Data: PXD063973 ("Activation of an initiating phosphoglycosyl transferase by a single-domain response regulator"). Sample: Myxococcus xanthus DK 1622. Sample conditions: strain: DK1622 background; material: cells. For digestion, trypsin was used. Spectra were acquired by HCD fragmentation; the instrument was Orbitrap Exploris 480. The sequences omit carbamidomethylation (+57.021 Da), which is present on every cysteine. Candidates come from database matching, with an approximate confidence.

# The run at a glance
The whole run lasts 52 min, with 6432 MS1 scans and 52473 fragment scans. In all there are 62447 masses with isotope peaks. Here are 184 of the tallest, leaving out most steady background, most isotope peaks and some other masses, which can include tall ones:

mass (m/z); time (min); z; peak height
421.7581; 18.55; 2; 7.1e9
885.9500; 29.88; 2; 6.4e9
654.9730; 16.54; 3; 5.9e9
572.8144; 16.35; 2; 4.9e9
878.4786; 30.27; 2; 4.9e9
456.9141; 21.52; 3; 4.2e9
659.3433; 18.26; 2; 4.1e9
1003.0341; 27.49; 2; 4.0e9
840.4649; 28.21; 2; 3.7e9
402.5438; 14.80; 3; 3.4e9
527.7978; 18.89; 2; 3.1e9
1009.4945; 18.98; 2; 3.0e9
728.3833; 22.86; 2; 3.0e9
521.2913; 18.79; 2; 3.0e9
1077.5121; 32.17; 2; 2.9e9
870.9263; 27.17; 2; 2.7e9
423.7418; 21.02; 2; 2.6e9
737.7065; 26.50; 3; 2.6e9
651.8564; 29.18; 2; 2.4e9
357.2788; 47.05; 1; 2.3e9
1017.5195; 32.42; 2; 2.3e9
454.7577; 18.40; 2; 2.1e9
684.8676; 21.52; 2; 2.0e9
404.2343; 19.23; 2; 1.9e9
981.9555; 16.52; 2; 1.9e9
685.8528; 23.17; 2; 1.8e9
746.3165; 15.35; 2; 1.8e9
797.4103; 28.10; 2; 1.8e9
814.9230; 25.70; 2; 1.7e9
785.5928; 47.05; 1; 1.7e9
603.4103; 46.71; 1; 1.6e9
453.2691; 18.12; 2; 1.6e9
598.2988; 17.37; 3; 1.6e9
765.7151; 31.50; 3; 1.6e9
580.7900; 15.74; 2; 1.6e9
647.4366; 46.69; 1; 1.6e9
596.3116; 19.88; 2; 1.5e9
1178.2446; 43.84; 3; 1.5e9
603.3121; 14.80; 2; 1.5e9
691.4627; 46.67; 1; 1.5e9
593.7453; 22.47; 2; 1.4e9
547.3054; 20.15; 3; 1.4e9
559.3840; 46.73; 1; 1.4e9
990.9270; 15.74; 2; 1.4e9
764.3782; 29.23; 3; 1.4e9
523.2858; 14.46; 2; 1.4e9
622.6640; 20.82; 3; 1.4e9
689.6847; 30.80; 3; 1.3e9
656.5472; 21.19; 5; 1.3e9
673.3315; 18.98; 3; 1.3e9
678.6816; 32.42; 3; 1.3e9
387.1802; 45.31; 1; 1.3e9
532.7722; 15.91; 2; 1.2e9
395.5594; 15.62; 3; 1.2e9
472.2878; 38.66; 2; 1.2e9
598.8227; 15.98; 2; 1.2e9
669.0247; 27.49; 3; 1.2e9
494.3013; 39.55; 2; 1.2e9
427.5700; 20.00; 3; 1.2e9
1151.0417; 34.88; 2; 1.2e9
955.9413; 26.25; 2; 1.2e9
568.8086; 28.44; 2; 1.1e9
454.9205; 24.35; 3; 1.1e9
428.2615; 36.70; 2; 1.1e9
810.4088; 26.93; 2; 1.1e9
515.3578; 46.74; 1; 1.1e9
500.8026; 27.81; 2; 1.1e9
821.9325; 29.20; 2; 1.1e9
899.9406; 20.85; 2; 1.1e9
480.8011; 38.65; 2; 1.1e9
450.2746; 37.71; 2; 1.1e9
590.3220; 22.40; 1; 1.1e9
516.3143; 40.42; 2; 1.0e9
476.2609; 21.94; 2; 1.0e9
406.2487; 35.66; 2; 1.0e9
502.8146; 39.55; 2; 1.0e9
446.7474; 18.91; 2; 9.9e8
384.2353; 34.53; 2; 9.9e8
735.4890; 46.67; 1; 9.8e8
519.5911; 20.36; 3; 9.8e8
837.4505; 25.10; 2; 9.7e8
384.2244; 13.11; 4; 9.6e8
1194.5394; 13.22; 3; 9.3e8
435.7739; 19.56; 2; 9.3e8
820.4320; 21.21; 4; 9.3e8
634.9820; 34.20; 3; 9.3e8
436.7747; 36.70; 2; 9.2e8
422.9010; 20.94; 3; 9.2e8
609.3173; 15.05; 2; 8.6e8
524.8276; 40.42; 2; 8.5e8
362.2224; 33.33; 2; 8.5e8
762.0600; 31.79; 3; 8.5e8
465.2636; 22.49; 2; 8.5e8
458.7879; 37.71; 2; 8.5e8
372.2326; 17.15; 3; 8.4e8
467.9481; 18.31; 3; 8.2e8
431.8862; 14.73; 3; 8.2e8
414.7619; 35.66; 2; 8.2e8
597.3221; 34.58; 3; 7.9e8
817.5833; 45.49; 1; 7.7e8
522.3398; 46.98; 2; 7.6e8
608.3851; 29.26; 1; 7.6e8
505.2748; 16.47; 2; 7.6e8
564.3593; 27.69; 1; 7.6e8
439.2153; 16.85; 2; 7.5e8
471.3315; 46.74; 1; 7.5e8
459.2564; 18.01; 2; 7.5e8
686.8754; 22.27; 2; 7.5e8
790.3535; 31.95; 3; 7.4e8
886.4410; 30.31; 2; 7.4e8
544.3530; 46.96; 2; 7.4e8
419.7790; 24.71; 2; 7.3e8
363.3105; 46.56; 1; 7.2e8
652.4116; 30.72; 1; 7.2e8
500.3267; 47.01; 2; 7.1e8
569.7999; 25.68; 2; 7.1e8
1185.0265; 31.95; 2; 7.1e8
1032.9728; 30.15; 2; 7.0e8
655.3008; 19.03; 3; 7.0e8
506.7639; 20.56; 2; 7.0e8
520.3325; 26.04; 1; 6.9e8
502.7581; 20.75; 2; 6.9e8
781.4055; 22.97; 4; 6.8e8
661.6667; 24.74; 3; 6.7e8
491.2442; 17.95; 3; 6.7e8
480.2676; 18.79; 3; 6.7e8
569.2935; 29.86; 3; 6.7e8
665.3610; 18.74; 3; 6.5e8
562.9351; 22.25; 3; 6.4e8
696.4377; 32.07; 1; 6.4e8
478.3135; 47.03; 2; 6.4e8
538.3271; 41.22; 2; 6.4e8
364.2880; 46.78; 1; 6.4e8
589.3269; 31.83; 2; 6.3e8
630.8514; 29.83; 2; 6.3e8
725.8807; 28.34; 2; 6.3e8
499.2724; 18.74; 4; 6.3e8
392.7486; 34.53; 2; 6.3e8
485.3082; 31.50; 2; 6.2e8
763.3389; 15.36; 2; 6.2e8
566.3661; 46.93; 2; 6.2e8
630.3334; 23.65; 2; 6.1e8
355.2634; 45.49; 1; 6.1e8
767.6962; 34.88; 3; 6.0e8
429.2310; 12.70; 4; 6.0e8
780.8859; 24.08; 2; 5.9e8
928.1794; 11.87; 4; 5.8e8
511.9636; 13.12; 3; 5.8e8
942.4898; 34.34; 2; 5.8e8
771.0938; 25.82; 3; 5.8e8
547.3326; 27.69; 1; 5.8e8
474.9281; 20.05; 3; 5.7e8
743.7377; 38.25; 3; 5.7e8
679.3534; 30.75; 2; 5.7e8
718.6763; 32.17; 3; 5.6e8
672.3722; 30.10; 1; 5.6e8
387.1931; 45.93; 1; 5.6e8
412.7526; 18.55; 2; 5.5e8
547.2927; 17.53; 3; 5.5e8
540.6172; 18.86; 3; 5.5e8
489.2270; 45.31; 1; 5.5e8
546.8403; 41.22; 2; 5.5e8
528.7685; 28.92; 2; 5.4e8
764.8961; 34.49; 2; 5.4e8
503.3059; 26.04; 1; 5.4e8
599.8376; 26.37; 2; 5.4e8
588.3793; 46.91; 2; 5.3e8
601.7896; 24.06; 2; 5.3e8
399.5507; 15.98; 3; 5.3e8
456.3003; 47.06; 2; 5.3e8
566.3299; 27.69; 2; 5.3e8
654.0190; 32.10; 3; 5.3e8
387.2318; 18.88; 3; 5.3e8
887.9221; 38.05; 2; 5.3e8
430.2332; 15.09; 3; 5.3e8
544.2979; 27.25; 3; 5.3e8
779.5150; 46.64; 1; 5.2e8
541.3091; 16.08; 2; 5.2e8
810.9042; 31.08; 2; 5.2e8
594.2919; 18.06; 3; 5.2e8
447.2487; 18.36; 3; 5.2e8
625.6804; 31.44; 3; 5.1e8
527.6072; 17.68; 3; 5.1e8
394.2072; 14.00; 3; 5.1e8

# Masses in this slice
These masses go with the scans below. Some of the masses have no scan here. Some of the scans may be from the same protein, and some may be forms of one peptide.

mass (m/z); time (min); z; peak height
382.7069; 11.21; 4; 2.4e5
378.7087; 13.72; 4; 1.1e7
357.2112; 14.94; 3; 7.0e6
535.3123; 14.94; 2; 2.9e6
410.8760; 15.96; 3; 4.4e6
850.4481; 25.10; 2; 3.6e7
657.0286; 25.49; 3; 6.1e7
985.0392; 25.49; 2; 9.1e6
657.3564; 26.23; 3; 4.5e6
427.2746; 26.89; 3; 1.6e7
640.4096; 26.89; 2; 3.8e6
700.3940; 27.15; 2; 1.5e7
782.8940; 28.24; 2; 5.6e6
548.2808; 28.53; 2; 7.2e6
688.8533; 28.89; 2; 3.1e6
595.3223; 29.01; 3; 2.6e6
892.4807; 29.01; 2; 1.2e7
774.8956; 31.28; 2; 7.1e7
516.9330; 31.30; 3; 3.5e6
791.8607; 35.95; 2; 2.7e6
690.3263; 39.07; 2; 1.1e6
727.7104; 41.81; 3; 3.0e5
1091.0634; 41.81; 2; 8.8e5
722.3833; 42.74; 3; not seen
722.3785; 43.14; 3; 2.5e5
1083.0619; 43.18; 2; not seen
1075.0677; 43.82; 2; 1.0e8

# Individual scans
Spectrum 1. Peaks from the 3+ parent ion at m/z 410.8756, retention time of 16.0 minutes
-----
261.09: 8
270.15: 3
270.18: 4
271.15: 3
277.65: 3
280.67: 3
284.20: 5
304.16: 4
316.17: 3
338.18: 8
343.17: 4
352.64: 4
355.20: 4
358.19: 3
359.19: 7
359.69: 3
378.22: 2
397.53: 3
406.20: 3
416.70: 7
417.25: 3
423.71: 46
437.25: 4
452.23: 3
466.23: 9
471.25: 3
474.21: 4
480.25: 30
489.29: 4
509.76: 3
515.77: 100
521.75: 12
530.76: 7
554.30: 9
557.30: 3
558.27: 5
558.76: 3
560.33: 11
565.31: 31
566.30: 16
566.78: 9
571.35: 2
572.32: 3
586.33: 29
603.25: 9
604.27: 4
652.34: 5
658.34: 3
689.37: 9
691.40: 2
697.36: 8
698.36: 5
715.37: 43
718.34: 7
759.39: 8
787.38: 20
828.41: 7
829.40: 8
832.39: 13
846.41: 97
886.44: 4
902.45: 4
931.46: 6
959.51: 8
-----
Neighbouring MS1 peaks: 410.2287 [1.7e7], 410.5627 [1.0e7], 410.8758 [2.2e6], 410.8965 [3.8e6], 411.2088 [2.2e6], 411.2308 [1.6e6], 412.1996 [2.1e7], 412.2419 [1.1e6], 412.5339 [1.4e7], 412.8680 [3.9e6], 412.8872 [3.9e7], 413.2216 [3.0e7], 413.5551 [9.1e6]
Interpreted peaks: 277.65 y4²⁺, 304.16 y2, 359.19 y5²⁺, 416.70 y6²⁺, 417.25 y3, 466.23 y7²⁺, 521.75 y8-H2O²⁺, 530.76 y8²⁺, 554.30 y4, 832.39 y6, 931.46 y7
Assignment: VAEVDYHLER (good, 90%)

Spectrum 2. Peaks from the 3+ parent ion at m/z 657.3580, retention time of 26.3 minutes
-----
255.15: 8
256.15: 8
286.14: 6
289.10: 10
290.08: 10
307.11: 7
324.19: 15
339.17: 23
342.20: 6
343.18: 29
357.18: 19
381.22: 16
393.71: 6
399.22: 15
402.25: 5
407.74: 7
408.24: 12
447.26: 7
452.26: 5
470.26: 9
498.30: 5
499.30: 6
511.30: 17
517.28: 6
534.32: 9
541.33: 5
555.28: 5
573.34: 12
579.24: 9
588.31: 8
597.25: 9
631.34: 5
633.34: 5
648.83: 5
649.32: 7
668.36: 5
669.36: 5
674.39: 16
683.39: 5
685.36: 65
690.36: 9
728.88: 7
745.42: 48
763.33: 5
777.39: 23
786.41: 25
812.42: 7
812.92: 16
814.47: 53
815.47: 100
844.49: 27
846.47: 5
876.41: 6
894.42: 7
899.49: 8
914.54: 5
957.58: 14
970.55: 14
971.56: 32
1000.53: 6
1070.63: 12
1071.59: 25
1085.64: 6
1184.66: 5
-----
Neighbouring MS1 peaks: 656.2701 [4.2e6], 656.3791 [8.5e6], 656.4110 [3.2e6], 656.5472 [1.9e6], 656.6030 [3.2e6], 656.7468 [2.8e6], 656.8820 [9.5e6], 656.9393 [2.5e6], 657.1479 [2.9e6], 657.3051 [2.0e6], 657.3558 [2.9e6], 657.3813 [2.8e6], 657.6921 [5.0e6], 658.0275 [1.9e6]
Interpreted peaks: 286.14 y5-NH3²⁺, 343.18 y6²⁺, 393.71 y7²⁺, 402.25 y3, 517.28 y4, 541.33 b5, 588.31 y5, 685.36 y6, 786.41 y7, 812.42 b8-H2O, 899.49 y8, 970.55 y9, 1000.53 b10, 1071.59 b11, 1184.66 b12
Assignment: GKELLSN(+0.98)SGLAITPADNLR (good, 85%)

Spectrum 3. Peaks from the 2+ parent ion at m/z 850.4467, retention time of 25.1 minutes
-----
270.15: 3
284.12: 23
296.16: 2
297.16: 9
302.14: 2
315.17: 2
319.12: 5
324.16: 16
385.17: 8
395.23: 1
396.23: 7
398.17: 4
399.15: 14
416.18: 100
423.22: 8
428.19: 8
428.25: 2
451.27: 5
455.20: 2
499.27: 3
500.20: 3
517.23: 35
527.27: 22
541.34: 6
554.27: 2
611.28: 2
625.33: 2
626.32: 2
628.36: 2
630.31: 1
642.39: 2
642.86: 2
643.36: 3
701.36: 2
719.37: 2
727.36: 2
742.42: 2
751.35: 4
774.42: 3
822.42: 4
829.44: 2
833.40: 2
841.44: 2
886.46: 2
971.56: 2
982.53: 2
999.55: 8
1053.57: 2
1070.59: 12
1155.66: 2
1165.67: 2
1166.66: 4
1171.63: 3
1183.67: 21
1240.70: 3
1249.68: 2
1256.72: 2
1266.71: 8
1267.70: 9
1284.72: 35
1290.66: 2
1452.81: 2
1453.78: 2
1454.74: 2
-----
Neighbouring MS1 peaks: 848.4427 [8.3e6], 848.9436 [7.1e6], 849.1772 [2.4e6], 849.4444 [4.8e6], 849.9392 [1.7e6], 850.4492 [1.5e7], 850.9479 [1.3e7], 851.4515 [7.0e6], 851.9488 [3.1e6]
Interpreted peaks: 270.15 internal-TPA, 284.12 internal-PAD, 297.16 b3-H2O, 315.17 b3, 319.12 y3, 385.17 internal-TPAD, 398.17 y4-H2O, 399.15 y4-NH3, 416.18 y4, 428.25 b4, 500.20 y5-NH3, 517.23 y5, 541.34 b5, 628.36 b6, 630.31 y6, 642.86 b13²⁺, 742.42 b7, 829.44 b8, 841.44 p-H2O²⁺, 886.46 b9, 971.56 a10, 982.53 b10-NH3, 999.55 b10, 1070.59 b11, 1165.67 b12-H2O, 1183.67 b12, 1256.72 a13, 1266.71 b13-H2O, 1267.70 b13-H2O M+1, 1284.72 b13, 1452.81 b15
Assignment: GKELLSNSGLAITPADN (firm, 99%)

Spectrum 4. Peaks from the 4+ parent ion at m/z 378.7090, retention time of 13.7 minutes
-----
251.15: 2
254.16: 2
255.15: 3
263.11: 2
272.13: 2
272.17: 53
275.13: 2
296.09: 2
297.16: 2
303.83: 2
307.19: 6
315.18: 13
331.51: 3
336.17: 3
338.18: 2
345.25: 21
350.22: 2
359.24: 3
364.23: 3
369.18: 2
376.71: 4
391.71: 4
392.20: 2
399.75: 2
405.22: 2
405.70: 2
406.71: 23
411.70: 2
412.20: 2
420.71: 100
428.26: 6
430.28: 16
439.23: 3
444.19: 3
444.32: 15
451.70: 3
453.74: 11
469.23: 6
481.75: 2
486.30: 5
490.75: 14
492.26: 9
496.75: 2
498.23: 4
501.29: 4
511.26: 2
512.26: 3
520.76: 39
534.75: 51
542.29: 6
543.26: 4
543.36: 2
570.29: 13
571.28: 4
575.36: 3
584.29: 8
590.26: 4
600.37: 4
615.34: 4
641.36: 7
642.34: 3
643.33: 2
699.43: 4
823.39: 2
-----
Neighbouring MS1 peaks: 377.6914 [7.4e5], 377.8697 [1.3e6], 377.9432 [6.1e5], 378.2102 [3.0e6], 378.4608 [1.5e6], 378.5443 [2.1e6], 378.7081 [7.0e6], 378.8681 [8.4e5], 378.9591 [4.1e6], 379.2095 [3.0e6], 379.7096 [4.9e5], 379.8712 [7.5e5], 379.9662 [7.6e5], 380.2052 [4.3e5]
Interpreted peaks: 345.25 y3, 392.20 b8²⁺, 411.70 b9-H2O²⁺, 412.20 b9-NH3²⁺, 420.71 b9²⁺, 444.32 y4, 469.23 b10²⁺, 534.75 b11²⁺, 575.36 y5, 584.29 b12²⁺, 823.39 b9-NH3
Assignment: GGGDRRPSGPMVVVK (good, 90%)

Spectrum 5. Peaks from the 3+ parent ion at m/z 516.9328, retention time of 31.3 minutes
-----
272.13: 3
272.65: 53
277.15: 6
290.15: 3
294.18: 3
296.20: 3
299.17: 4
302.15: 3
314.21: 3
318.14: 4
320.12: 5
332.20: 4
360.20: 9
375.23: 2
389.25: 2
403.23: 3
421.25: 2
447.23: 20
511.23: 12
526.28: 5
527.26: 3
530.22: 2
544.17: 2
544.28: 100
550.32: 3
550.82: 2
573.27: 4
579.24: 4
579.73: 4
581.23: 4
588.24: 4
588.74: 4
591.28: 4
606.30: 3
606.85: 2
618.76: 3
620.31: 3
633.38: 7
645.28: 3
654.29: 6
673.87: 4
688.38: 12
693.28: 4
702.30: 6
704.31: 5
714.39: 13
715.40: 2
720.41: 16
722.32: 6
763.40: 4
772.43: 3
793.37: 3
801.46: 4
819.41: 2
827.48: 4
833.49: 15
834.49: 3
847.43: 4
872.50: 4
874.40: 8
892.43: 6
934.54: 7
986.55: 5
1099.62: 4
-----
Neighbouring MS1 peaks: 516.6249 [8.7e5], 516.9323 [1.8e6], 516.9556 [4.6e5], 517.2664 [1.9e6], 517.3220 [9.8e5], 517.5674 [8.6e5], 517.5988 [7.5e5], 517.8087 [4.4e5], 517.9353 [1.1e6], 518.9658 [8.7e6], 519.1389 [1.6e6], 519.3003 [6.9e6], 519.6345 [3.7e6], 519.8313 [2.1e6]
Interpreted peaks: 272.13 internal-GDV, 272.65 y6²⁺, 302.15 b3-H2O, 320.12 internal-FGD, 360.20 y4, 447.23 y5, 526.28 y6-H2O, 527.26 y6-NH3, 544.28 y6, 573.27 b6-H2O, 591.28 b6, 704.31 b7-H2O, 714.39 y8, 722.32 b7, 827.48 y9, 892.43 b9
Assignment: ATFGDVMLGIPSGGAR (good, 90%)
Probable second peptide in the scan: ATYLLNALGTHVFK/3 at m/z 516.62, with 294.18 y2, 688.38 y6, 801.46 y7, 872.50 y8, 986.55 y9, 1099.62 y10

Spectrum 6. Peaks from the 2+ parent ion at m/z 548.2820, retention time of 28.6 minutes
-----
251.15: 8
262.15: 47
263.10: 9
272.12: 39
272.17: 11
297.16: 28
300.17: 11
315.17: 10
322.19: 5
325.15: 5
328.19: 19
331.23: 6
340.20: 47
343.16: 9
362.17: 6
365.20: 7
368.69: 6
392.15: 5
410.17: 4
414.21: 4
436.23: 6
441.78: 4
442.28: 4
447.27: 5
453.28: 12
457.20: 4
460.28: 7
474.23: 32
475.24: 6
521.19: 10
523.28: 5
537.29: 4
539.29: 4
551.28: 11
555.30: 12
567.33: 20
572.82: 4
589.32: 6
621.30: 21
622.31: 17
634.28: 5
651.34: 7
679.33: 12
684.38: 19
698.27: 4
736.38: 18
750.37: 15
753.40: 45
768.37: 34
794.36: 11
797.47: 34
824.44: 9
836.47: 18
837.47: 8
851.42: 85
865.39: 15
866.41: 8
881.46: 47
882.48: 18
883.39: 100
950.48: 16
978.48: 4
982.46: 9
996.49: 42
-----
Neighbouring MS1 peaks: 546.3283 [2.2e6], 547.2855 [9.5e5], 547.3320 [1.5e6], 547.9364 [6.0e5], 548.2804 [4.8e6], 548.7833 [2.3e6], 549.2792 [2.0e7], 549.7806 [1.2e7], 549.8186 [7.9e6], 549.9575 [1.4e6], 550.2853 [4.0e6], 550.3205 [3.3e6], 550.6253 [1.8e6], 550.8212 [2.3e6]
Interpreted peaks: 262.15 y2, 328.19 b3, 410.17 internal-DFF, 457.20 y4-NH3, 474.23 y4, 621.30 y5, 768.37 y6, 883.39 y7, 982.46 y8
Assignment: LVDFFPDSR (good, 90%)
Probable second peptide in the scan: FVDFEELAK/2 at m/z 549.28, with 331.23 y3, 362.17 b3, 589.32 y5, 736.38 y6, 851.42 y7, 950.48 y8

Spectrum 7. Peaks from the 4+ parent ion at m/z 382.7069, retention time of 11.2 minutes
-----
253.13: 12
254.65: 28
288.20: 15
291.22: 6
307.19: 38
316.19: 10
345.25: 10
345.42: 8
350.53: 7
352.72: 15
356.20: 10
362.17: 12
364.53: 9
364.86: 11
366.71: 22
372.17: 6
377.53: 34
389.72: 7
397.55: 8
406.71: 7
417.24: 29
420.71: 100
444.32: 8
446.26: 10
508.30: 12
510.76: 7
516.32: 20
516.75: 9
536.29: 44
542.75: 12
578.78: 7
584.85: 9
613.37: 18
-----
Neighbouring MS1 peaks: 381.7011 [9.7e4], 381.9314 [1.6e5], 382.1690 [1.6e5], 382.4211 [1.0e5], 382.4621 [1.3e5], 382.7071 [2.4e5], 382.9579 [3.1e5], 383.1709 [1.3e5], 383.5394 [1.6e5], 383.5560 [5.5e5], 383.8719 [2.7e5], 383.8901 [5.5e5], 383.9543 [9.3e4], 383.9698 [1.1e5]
Compared with scan 4, the neutral mass is about 15.99 Da heavier. The peaks in common include that scan's b9²⁺, y3 and y4. Shifted by that mass, divided by the ion's charge: scan 4's b11²⁺ to 542.75.
Interpreted peaks: 345.25 y3, 362.17 b11³⁺, 366.71 p-CH4SO⁴⁺, 420.71 b9²⁺, 444.32 y4, 542.75 b11²⁺
Assignment: GGGDRRPSGPM(+15.99)VVVK (tentative, 60%)
Probable second peptide in the scan: IREHPVELR/3 at m/z 383.55, with 288.20 y2, 417.24 y3, 516.32 y4, 536.29 b4, 613.37 y5

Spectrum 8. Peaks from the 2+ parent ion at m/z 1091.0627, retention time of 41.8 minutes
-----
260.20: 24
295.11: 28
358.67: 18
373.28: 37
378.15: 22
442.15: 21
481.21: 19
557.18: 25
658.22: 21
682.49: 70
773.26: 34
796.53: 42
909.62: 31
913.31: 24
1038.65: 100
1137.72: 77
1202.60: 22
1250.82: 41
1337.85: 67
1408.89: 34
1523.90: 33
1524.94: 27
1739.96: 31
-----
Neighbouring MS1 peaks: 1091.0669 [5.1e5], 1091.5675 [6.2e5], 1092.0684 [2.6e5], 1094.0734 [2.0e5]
Interpreted peaks: 260.20 y2, 295.11 b2, 373.28 y3, 378.15 b3-CH4SO, 442.15 b3, 557.18 b4, 658.22 b5, 682.49 y6, 773.26 b6, 796.53 y7, 909.62 y8, 913.31 b8-H2O, 1038.65 y9, 1137.72 y10, 1250.82 y11, 1337.85 y12, 1408.89 y13, 1523.90 y14, 1739.96 y16
Assignment: M(+15.99)FM(+15.99)DTDASLVEINPLVILK (firm, 99%)

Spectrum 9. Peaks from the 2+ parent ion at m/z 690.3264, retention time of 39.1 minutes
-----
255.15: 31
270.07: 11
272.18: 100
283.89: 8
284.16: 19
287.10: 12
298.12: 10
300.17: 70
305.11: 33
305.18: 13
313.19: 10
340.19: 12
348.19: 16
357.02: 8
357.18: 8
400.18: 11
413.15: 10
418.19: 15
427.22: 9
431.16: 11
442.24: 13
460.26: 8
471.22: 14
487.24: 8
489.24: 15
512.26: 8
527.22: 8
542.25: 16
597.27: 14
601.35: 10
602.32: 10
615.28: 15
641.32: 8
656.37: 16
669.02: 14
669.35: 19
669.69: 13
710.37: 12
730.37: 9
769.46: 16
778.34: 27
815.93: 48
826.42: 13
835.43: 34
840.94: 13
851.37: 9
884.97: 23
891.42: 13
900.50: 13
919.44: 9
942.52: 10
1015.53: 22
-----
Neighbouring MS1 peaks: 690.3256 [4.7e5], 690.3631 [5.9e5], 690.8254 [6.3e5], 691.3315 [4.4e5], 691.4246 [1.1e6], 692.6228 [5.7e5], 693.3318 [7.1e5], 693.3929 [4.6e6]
Interpreted peaks: 287.10 y3-H2O, 298.12 b2-H2O, 305.11 y3, 348.19 internal-LAY, 357.18 internal-ALDG, 400.18 y4-H2O, 413.15 b3-H2O, 418.19 y4, 431.16 b3, 471.22 y5-H2O, 489.24 y5, 597.27 b5-H2O, 602.32 y6, 615.28 b5, 778.34 b6, 891.42 b7
Assignment: EWDLAYIALDGN (firm, 99%)

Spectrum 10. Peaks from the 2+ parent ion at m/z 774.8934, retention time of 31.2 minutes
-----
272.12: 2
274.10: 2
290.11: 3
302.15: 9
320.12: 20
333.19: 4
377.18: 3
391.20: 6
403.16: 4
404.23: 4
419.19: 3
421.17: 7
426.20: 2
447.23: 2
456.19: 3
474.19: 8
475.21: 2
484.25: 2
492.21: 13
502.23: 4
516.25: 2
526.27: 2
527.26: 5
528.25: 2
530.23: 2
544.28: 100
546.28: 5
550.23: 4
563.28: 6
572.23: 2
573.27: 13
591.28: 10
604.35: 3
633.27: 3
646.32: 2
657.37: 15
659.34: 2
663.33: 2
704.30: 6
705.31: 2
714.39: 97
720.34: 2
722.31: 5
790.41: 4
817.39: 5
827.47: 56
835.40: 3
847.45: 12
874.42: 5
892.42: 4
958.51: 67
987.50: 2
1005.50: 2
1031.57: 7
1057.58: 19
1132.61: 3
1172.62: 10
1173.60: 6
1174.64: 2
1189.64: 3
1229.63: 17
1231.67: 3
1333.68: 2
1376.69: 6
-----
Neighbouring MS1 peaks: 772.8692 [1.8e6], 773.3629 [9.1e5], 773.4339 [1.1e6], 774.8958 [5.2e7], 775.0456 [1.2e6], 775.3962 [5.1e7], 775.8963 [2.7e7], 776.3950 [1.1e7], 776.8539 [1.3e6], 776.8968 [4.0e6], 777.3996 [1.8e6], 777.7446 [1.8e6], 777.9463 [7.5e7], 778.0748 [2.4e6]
Same neutral mass as scan 5, at another charge and at about the same time. Shared peaks include scan 5's b6, b7, b9, y5, y6, y8 and y9.
Interpreted peaks: 272.12 internal-GDV, 302.15 b3-H2O, 320.12 internal-FGD, 377.18 b4, 419.19 internal-FGDV, 421.17 internal-TFGD, 447.23 y5, 474.19 b5-H2O, 492.21 b5, 526.27 y6-H2O, 527.26 y6-NH3, 544.28 y6, 563.28 a6, 573.27 b6-H2O, 591.28 b6, 657.37 y7, 704.30 b7-H2O, 714.39 y8, 722.31 b7, 817.39 b8-H2O, 827.47 y9, 835.40 b8, 874.42 b9-H2O, 892.42 b9, 958.51 y10, 987.50 b10-H2O, 1005.50 b10, 1057.58 y11, 1172.62 y12, 1229.63 y13, 1376.69 y14
Assignment: ATFGDVMLGIPSGGAR (firm, 99%)

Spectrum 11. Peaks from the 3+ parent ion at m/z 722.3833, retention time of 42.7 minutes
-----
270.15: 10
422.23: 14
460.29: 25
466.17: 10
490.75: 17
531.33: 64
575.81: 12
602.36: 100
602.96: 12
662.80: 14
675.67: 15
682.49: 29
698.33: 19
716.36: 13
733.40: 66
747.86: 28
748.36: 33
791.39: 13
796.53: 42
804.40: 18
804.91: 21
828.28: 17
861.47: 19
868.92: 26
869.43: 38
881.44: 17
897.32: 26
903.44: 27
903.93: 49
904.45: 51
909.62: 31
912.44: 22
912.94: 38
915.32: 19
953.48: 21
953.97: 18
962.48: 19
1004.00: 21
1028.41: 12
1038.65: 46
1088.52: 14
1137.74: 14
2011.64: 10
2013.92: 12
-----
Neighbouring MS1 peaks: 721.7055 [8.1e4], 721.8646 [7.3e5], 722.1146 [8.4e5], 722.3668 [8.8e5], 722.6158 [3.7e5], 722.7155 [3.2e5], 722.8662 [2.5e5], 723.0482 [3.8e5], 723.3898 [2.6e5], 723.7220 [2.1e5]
Compared with scan 8, this peptide measures about 15.98 Da lighter. The peaks in common include that scan's y6, y7, y8, y9 and y10.
Interpreted peaks: 682.49 y6, 716.36 p-H2O³⁺, 796.53 y7, 828.28 b7, 897.32 b8-H2O, 909.62 y8, 915.32 b8, 1028.41 b9, 1038.65 y9, 1137.74 y10
Assignment: MFM(+15.99)DTDASLVEINPLVILK (fair, 65%); else M(+15.99)FMDTDASLVEINPLVILK (speculative, 25%)
Probable second peptide in the scan: VEDGKEESVDVHAVLESVTQMAASVVR/4 at m/z 721.86, with 460.29 y4, 531.33 y5, 602.36 y6, 733.40 y7, 861.47 y8

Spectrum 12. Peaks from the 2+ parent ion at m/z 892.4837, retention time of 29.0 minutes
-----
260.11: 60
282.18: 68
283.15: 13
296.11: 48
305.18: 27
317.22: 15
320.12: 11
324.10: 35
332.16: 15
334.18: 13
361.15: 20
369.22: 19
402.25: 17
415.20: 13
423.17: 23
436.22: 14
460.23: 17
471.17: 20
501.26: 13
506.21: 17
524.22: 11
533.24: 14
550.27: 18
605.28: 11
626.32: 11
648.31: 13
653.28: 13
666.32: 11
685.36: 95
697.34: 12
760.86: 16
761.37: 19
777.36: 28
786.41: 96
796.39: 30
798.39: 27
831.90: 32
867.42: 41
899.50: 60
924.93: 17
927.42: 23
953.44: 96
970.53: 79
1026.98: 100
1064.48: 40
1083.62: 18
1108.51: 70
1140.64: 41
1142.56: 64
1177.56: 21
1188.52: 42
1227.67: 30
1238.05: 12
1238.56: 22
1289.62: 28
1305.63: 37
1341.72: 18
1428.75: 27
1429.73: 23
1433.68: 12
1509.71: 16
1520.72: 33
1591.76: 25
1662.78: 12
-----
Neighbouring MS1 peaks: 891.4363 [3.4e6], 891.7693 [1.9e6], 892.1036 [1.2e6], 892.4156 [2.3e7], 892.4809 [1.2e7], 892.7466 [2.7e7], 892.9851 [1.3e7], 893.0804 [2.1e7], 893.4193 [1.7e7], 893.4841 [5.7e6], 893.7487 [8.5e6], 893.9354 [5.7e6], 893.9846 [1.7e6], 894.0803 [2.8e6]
Compared with scan 2, the neutral mass is about 186.10 Da lighter. The peaks in common include scan 2's y3, y6, y7, y8 and y9.
Interpreted peaks: 402.25 y3, 626.32 b6-H2O, 685.36 y6, 786.41 y7, 899.50 y8, 970.53 y9, 1083.62 y10, 1140.64 y11, 1227.67 y12, 1341.72 y13, 1428.75 y14
Assignment: ELLSNSGLAITPADNLR (firm, 99%)
Probable second peptide in the scan: VTVCYFGDAAASQGALHETFNMASK/3 at m/z 892.41, with 305.18 y3, 436.22 y4, 460.23 b4, 550.27 y5, 697.34 y6, 798.39 y7, 927.42 y8, 1064.48 y9, 1177.56 y10, 1305.63 y12, 1433.68 y13, 1520.72 y14, 1591.76 y15, 1662.78 y16

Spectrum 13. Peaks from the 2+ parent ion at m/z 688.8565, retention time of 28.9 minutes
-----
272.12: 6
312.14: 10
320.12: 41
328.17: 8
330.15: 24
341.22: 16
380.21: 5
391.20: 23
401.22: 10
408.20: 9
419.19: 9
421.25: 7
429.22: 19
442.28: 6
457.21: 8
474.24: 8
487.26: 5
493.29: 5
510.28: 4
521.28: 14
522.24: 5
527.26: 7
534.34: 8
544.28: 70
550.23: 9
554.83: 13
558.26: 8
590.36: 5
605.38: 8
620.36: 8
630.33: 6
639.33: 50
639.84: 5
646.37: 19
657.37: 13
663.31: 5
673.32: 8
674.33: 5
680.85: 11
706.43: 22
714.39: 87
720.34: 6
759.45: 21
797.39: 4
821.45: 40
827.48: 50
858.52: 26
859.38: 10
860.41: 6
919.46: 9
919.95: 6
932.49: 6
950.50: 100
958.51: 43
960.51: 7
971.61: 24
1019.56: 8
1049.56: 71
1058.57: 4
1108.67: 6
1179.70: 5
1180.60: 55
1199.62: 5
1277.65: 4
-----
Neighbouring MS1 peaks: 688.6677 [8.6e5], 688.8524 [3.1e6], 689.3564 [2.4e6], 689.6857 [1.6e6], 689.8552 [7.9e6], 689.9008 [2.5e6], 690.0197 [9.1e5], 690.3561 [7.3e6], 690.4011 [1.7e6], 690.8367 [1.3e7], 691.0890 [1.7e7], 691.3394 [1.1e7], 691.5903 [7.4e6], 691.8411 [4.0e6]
Relative to scan 10, the neutral mass is about 172.07 Da lighter. Recurring here: that scan's y6, y7, y8, y9 and y10. Shifted by that mass: scan 10's b8 to 663.31 (b6 here), b9 to 720.34 (b7 here).
Interpreted peaks: 272.12 internal-GDV, 320.12 b3, 391.20 a4, 401.22 internal-VMLG, 419.19 b4, 429.22 y5-H2O, 527.26 y6-NH3, 544.28 y6, 657.37 y7, 663.31 b6, 714.39 y8, 720.34 b7, 827.48 y9, 958.51 y10
Assignment: FGDVMLGIPSGGAR (good, 90%)

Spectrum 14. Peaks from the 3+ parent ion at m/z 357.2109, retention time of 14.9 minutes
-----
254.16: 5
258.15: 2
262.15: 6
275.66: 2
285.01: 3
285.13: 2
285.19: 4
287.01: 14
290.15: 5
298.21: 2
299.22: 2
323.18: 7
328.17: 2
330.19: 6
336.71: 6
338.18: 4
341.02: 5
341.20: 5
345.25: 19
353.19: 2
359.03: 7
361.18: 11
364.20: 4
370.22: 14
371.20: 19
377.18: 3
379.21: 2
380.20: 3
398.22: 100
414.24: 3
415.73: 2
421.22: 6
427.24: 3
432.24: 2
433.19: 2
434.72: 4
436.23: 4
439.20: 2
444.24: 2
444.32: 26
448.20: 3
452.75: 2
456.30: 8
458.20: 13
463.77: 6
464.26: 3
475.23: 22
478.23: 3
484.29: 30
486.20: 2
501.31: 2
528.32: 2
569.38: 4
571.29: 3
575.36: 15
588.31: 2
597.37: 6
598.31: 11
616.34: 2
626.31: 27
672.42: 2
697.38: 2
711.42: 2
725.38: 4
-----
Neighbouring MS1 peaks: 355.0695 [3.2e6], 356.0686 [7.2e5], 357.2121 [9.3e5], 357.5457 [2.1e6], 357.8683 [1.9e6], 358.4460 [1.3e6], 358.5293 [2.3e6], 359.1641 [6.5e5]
Against scan 4, the neutral mass is about 442.20 Da lighter. Shared peaks include that scan's y3, y4 and y5.
Interpreted peaks: 254.16 b2, 298.21 internal-VVV, 323.18 b3-H2O, 328.17 internal-PMV, 330.19 internal-MVV, 336.71 y6²⁺, 341.20 b3, 345.25 y3, 370.22 a4, 380.20 b4-H2O, 398.22 b4, 427.24 internal-PMVV, 444.32 y4, 575.36 y5, 598.31 a6, 626.31 b6, 672.42 y6, 697.38 a7, 725.38 b7
Assignment: RPSGPMVVVK (firm, 99%)
Probable second peptide in the scan: VRDLLNADR/3 at m/z 357.87, with 290.15 y2, 361.18 y3, 371.20 b3, 475.23 y4, 484.29 b4, 588.31 y5, 597.37 b5, 711.42 b6

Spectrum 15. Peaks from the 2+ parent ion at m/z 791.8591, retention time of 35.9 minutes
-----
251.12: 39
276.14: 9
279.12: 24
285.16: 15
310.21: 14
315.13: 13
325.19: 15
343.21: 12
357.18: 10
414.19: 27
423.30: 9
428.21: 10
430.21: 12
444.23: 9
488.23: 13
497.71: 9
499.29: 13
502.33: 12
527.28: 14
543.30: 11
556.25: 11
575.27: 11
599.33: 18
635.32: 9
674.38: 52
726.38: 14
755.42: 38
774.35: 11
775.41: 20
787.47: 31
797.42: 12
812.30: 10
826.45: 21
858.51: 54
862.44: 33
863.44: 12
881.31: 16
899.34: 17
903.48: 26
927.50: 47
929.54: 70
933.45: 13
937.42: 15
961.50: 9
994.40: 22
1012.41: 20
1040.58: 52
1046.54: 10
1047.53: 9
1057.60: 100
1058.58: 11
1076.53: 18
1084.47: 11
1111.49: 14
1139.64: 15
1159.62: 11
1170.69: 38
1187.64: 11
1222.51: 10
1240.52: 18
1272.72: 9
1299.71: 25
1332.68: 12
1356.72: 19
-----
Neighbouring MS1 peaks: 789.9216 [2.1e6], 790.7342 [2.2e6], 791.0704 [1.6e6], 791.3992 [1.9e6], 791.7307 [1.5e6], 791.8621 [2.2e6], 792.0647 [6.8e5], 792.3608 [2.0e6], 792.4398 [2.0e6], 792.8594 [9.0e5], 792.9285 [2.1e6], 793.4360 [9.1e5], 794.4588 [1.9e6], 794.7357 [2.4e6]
Interpreted peaks: 251.12 a2, 279.12 b2, 325.19 y3-H2O, 812.30 b7, 881.31 b8-H2O, 899.34 b8, 994.40 b9-H2O, 1012.41 b9, 1111.49 b10, 1222.51 b11-H2O, 1240.52 b11
Assignment: MFMDTDASLVEINP (good, 85%)

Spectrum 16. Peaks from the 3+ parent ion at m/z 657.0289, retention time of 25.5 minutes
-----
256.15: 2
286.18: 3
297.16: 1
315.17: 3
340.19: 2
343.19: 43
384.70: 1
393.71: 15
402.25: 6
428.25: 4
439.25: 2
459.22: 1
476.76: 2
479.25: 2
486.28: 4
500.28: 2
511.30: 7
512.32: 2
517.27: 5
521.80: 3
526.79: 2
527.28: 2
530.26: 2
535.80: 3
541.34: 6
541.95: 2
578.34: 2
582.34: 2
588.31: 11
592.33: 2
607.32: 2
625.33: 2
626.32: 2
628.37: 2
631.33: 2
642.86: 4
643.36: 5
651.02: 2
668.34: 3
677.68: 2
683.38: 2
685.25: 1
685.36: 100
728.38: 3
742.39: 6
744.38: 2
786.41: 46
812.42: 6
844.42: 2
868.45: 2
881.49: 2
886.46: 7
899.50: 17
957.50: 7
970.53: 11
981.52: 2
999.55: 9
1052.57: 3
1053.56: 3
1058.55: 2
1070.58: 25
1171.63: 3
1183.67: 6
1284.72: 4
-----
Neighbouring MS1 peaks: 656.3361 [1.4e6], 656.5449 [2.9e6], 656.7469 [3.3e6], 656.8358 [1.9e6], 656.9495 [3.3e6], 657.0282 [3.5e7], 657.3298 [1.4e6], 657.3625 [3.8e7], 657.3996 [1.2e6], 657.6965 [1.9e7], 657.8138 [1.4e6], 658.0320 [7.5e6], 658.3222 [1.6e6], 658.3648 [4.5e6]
Against scan 2, the neutral mass is about 0.99 Da lighter. Recurring here: that scan's y4, y5, y6, y6²⁺, y7, y7²⁺, y8 and y9. Shifted by that mass: that scan's b10 to 999.55, b11 to 1070.58, b12 to 1183.67.
Interpreted peaks: 286.18 internal-AIT, 297.16 b3-H2O, 315.17 b3, 343.19 y6²⁺, 384.70 y7-H2O²⁺, 393.71 y7²⁺, 402.25 y3, 428.25 b4, 476.76 y9-H2O²⁺, 500.28 b10²⁺, 517.27 y4, 526.79 b11-H2O²⁺, 527.28 b11-NH3²⁺, 535.80 b11²⁺, 541.34 b5, 588.31 y5, 592.33 b12²⁺, 628.37 b6, 642.86 b13²⁺, 651.02 p-H2O³⁺, 668.34 y6-NH3, 685.36 y6, 786.41 y7, 812.42 b8-NH3, 868.45 b9-H2O, 881.49 y8-H2O, 886.46 b9, 899.50 y8, 970.53 y9, 999.55 b10, 1052.57 b11-H2O, 1053.56 b11-NH3, 1070.58 b11, 1183.67 b12, 1284.72 b13
Assignment: GKELLSNSGLAITPADNLR (firm, 99%)

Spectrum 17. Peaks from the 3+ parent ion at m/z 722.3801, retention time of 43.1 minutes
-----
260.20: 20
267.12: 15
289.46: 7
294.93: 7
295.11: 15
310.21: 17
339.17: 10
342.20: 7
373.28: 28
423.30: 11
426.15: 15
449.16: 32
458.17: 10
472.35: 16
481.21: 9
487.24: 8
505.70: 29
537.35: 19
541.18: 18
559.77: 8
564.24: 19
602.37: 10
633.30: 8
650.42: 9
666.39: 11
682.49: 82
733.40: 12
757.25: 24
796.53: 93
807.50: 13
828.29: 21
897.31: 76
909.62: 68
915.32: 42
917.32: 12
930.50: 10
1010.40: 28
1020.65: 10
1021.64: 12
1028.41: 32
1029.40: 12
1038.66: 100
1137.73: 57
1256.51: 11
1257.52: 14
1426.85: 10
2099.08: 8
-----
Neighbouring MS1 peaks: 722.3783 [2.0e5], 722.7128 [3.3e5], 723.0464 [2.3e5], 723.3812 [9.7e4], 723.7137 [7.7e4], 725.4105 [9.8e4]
Compared with scan 8, the neutral mass is about 15.99 Da lighter. Recurring here: scan 8's b2, y2, y3, y6, y7, y8, y9 and y10. Shifted by that mass: that scan's b3 to 426.15, b4 to 541.18, b6 to 757.25.
Interpreted peaks: 260.20 y2, 267.12 a2, 295.11 b2, 310.21 internal-PLV, 342.20 internal-LVE, 373.28 y3, 423.30 internal-PLVI, 426.15 b3, 472.35 y4, 541.18 b4, 682.49 y6, 757.25 b6, 796.53 y7, 828.29 b7, 897.31 b8-H2O, 909.62 y8, 915.32 b8, 1010.40 b9-H2O, 1020.65 y9-H2O, 1021.64 y9-NH3, 1028.41 b9, 1038.66 y9, 1137.73 y10, 1256.51 b11, 1257.52 b11 M+1
Assignment: M(+15.99)FMDTDASLVEINPLVILK (firm, 98%)

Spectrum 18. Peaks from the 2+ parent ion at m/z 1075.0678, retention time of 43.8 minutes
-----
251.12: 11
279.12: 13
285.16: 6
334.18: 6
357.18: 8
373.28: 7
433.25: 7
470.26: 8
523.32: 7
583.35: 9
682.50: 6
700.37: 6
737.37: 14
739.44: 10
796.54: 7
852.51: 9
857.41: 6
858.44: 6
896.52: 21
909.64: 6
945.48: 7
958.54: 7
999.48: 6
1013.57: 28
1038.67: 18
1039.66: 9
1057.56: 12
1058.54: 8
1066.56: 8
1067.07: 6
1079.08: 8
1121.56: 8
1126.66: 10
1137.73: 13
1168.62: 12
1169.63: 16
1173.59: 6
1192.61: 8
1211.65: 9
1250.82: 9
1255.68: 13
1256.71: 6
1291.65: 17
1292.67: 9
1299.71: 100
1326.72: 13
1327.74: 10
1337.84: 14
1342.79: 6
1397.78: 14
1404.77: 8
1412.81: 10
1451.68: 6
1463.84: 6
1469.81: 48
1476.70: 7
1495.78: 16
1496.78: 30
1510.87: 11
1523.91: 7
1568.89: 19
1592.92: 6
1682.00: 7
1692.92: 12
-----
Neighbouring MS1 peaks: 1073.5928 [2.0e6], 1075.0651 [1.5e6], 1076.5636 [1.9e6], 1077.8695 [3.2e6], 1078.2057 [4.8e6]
Relative to scan 17, the neutral mass is about 16.00 Da lighter. Shared peaks include scan 17's y3, y6, y7, y9 and y10. Shifted by that mass: scan 17's b2 to 279.12.
Interpreted peaks: 251.12 a2, 279.12 b2, 373.28 y3, 682.50 y6, 796.54 y7, 1038.67 y9, 1066.56 p-NH3²⁺, 1137.73 y10, 1250.82 y11, 1337.84 y12, 1523.91 y14
Assignment: MFMDTDASLVEINPLVILK (good, 90%)

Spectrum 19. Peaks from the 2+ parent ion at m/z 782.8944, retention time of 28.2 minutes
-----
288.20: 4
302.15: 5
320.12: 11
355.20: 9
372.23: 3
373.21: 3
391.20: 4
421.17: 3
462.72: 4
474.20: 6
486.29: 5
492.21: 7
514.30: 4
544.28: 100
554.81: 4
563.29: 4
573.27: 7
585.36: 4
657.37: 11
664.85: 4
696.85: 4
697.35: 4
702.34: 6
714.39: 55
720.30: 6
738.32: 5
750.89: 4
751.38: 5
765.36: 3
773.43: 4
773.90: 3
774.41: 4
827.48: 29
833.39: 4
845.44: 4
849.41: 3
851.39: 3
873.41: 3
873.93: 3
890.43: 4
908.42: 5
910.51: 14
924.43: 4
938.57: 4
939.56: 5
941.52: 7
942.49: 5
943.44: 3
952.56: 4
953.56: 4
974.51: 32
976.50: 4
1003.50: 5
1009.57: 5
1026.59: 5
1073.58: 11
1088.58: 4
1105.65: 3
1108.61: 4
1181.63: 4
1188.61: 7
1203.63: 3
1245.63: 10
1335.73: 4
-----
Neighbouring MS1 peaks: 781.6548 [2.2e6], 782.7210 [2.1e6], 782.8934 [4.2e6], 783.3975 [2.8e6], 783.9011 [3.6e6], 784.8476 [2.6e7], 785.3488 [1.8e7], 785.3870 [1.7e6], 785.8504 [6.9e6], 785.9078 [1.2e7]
Against scan 5, this peptide measures about 16.00 Da heavier. The peaks in common include scan 5's y6, y8 and y9. Shifted by that mass: that scan's b7 to 738.32, b9 to 908.42.
Interpreted peaks: 302.15 b3-H2O, 320.12 internal-FGD, 355.20 internal-GIPS, 421.17 internal-TFGD, 474.20 b5-H2O, 492.21 b5, 544.28 y6, 573.27 b6-H2O, 657.37 y7, 664.85 y14-CH4SO²⁺, 696.85 y14²⁺, 714.39 y8, 720.30 b7-H2O, 738.32 b7, 750.89 p-CH4SO²⁺, 827.48 y9, 833.39 b8-H2O, 851.39 b8, 908.42 b9, 910.51 y10-CH4SO, 974.51 y10, 1003.50 b10-H2O, 1073.58 y11, 1181.63 y13-CH4SO, 1188.61 y12, 1245.63 y13
Assignment: ATFGDVM(+15.99)LGIPSGGAR (firm, 99%)

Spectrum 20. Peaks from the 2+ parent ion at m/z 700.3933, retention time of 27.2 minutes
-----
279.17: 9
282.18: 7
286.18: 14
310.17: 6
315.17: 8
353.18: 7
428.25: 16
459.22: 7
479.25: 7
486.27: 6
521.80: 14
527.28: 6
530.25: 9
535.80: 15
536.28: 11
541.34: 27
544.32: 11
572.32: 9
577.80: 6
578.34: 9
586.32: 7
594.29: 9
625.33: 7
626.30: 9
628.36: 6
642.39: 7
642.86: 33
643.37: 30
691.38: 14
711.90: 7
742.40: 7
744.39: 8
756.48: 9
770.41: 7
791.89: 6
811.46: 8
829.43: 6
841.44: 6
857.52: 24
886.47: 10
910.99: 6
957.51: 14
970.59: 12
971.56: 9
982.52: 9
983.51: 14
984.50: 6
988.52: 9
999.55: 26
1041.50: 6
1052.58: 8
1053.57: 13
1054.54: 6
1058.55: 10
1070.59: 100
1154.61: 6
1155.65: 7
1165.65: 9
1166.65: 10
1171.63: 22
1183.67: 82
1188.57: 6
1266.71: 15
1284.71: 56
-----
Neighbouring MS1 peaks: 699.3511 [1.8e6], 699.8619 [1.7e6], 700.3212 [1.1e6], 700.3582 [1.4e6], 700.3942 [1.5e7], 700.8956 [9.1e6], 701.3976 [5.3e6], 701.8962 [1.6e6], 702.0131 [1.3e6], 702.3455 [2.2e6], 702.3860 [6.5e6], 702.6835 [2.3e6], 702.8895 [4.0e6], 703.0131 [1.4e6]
Against scan 3, the neutral mass is about 300.11 Da lighter. Recurring here: scan 3's b6, b7, b9, b10, b11, b12, b13 and b13²⁺.
Interpreted peaks: 286.18 internal-AIT, 315.17 b3, 428.25 b4, 527.28 b11-NH3²⁺, 535.80 b11²⁺, 541.34 b5, 628.36 b6, 642.86 b13²⁺, 691.38 p-H2O²⁺, 742.40 b7, 841.44 y9-H2O, 886.47 b9, 982.52 b10-NH3, 999.55 b10, 1052.58 b11-H2O, 1053.57 b11-NH3, 1070.59 b11, 1165.65 b12-H2O, 1166.65 b12-NH3, 1183.67 b12, 1266.71 b13-H2O, 1284.71 b13
Assignment: GKELLSNSGLAITP (firm, 99%)

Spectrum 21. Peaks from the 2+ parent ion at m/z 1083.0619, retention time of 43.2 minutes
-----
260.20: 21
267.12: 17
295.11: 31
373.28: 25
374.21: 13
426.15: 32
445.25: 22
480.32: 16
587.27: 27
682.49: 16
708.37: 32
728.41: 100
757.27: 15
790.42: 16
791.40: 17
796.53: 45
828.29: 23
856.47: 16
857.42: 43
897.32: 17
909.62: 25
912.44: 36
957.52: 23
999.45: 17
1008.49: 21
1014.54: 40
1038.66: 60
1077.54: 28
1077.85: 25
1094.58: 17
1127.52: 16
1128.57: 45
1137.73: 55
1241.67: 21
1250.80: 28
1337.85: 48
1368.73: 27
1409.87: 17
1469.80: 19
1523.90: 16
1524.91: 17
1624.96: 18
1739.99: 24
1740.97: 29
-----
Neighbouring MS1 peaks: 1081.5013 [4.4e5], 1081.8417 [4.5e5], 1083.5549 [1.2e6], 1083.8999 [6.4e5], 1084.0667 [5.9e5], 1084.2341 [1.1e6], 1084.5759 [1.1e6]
Same neutral mass as scan 17, in a different charge state and at about the same time. Recurring here: scan 17's b7, y2, y3, y6, y7, y8, y9 and y10.
Interpreted peaks: 260.20 y2, 267.12 a2, 295.11 b2, 373.28 y3, 426.15 b3, 682.49 y6, 757.27 b6, 796.53 y7, 828.29 b7, 897.32 b8-H2O, 909.62 y8, 1038.66 y9, 1137.73 y10, 1250.80 y11, 1337.85 y12, 1523.90 y14, 1524.91 y14 M+1, 1624.96 y15, 1739.99 y16
Assignment: M(+15.99)FMDTDASLVEINPLVILK (good, 90%); else MFM(+15.99)DTDASLVEINPLVILK (speculative, 10%)

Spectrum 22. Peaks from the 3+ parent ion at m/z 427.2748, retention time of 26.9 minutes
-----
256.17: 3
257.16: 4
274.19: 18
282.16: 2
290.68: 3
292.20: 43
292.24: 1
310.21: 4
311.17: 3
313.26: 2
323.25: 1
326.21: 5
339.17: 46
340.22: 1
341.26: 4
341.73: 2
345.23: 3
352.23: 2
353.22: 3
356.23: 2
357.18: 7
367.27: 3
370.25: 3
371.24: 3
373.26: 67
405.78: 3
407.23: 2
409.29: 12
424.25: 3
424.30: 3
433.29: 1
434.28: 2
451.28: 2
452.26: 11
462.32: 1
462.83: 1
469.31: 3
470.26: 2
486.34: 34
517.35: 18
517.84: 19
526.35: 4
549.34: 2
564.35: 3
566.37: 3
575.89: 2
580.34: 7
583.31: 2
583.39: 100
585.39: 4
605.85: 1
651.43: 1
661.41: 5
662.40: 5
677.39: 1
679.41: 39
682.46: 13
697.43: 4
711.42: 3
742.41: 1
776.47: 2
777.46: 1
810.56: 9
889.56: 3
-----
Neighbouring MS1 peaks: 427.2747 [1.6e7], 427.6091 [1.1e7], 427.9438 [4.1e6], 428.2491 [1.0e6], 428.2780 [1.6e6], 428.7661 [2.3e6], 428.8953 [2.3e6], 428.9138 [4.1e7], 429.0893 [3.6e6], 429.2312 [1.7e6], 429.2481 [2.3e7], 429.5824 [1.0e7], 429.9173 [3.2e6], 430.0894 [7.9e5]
Interpreted peaks: 257.16 y2-NH3, 274.19 y2, 290.68 b5-H2O²⁺, 292.20 y5²⁺, 310.21 internal-VPL, 339.17 b3-H2O, 340.22 b6-H2O²⁺, 341.26 internal-LKV, 341.73 y6²⁺, 356.23 y3-NH3, 357.18 b3, 370.25 internal-QLK, 373.26 y3, 405.78 y7²⁺, 462.32 y8²⁺, 469.31 y4-NH3, 470.26 b4, 486.34 y4, 517.84 y9-NH3²⁺, 526.35 y9²⁺, 566.37 y5-NH3, 575.89 y10²⁺, 580.34 b5-H2O, 583.39 y5, 679.41 b6-H2O, 682.46 y6, 697.43 b6, 776.47 b7-H2O, 810.56 y7, 889.56 b8-H2O
Assignment: EVQLKVPLVVR (firm, 99%)

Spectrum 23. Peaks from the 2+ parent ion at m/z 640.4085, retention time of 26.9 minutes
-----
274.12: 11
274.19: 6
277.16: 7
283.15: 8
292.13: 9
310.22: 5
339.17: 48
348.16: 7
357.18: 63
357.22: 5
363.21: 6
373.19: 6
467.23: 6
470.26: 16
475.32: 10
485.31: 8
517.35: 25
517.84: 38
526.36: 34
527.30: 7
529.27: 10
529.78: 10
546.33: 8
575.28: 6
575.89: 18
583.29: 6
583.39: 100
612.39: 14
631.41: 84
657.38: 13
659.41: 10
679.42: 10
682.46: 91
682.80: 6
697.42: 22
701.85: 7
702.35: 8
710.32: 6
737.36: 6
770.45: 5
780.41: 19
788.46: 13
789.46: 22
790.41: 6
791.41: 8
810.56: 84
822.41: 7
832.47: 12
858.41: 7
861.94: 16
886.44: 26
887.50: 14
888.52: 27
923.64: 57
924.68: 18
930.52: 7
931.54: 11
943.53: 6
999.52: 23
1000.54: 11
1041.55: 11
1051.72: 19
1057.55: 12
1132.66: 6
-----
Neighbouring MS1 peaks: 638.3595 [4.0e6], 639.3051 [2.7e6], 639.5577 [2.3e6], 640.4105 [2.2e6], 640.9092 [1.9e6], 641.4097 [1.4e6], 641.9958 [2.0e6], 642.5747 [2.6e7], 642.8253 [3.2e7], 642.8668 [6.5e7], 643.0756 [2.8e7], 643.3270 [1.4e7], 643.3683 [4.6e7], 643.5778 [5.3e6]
The same neutral mass as scan 22, in a different charge state and at about the same time. The peaks in common include that scan's b4, b6, y2, y5, y6, y7, y9²⁺ and y10²⁺.
Interpreted peaks: 274.19 y2, 310.22 internal-VPL, 339.17 b3-H2O, 357.18 b3, 470.26 b4, 517.84 y9-NH3²⁺, 526.36 y9²⁺, 575.89 y10²⁺, 583.39 y5, 631.41 p-H2O²⁺, 679.42 b6-H2O, 682.46 y6, 697.42 b6, 810.56 y7, 923.64 y8
Assignment: EVQLKVPLVVR (firm, 99%)

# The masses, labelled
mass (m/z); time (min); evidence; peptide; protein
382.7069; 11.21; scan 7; GGGDRRPSGPM(+15.99)VVVK (uncertain); 30S ribosomal protein S1 (A0AAE6KWN0), if the peptide is right
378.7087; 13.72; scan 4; GGGDRRPSGPMVVVK; 30S ribosomal protein S1 (A0AAE6KWN0)
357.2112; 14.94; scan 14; RPSGPMVVVK; 30S ribosomal protein S1 (A0AAE6KWN0)
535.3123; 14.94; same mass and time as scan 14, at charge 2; RPSGPMVVVK; 30S ribosomal protein S1 (A0AAE6KWN0)
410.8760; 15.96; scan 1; VAEVDYHLER; Conserved domain protein (Q1D067)
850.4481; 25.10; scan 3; GKELLSNSGLAITPADN; sucC
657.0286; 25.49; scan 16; GKELLSNSGLAITPADNLR; sucC
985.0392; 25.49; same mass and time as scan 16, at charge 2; GKELLSNSGLAITPADNLR; sucC
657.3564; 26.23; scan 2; GKELLSN(+0.98)SGLAITPADNLR; sucC
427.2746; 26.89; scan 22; EVQLKVPLVVR; sucC
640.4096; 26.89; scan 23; EVQLKVPLVVR; sucC
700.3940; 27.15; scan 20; GKELLSNSGLAITP; sucC
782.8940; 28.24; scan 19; ATFGDVM(+15.99)LGIPSGGAR; 30S ribosomal protein S1 (A0AAE6KWN0)
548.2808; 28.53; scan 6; LVDFFPDSR; Conserved domain protein (Q1D067)
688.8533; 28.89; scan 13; FGDVMLGIPSGGAR; 30S ribosomal protein S1 (A0AAE6KWN0)
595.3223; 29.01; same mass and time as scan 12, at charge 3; ELLSNSGLAITPADNLR; sucC
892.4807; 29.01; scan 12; ELLSNSGLAITPADNLR; sucC
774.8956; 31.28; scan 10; ATFGDVMLGIPSGGAR; 30S ribosomal protein S1 (A0AAE6KWN0)
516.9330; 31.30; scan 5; ATFGDVMLGIPSGGAR; 30S ribosomal protein S1 (A0AAE6KWN0)
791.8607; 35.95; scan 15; MFMDTDASLVEINP; sucC
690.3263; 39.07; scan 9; EWDLAYIALDGN; sucC
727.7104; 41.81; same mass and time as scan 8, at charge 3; M(+15.99)FM(+15.99)DTDASLVEINPLVILK; sucC
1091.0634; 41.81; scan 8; M(+15.99)FM(+15.99)DTDASLVEINPLVILK; sucC
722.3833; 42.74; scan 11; MFM(+15.99)DTDASLVEINPLVILK (site uncertain); sucC
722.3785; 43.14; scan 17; M(+15.99)FMDTDASLVEINPLVILK; sucC
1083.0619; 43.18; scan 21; M(+15.99)FMDTDASLVEINPLVILK (site uncertain); sucC
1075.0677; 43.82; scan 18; MFMDTDASLVEINPLVILK; sucC

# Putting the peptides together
- Scans 1 and 6: 2 peptides of Conserved domain protein (MXAN_5819, Q1D067). These scans cover residues 75-83 and 129-138 of its 370 residues.
- Scans 2, 3, 8, 9, 11, 12, 15, 16, 17, 18, 20, 21, 22 and 23: 8 peptides of Succinate--CoA ligase [ADP-forming] subunit beta (sucC, Q1D6I9). These scans cover residues 187-205, 247-258, 338-348 and 357-375 of its 386 residues.
- Scans 4, 5, 10, 13, 14 and 19: 4 peptides of 30S ribosomal protein S1 (BHS09_17520, A0AAE6KWN0). These scans cover residues 8-23 and 73-87 of its 647 residues. Scan 7 may belong here too.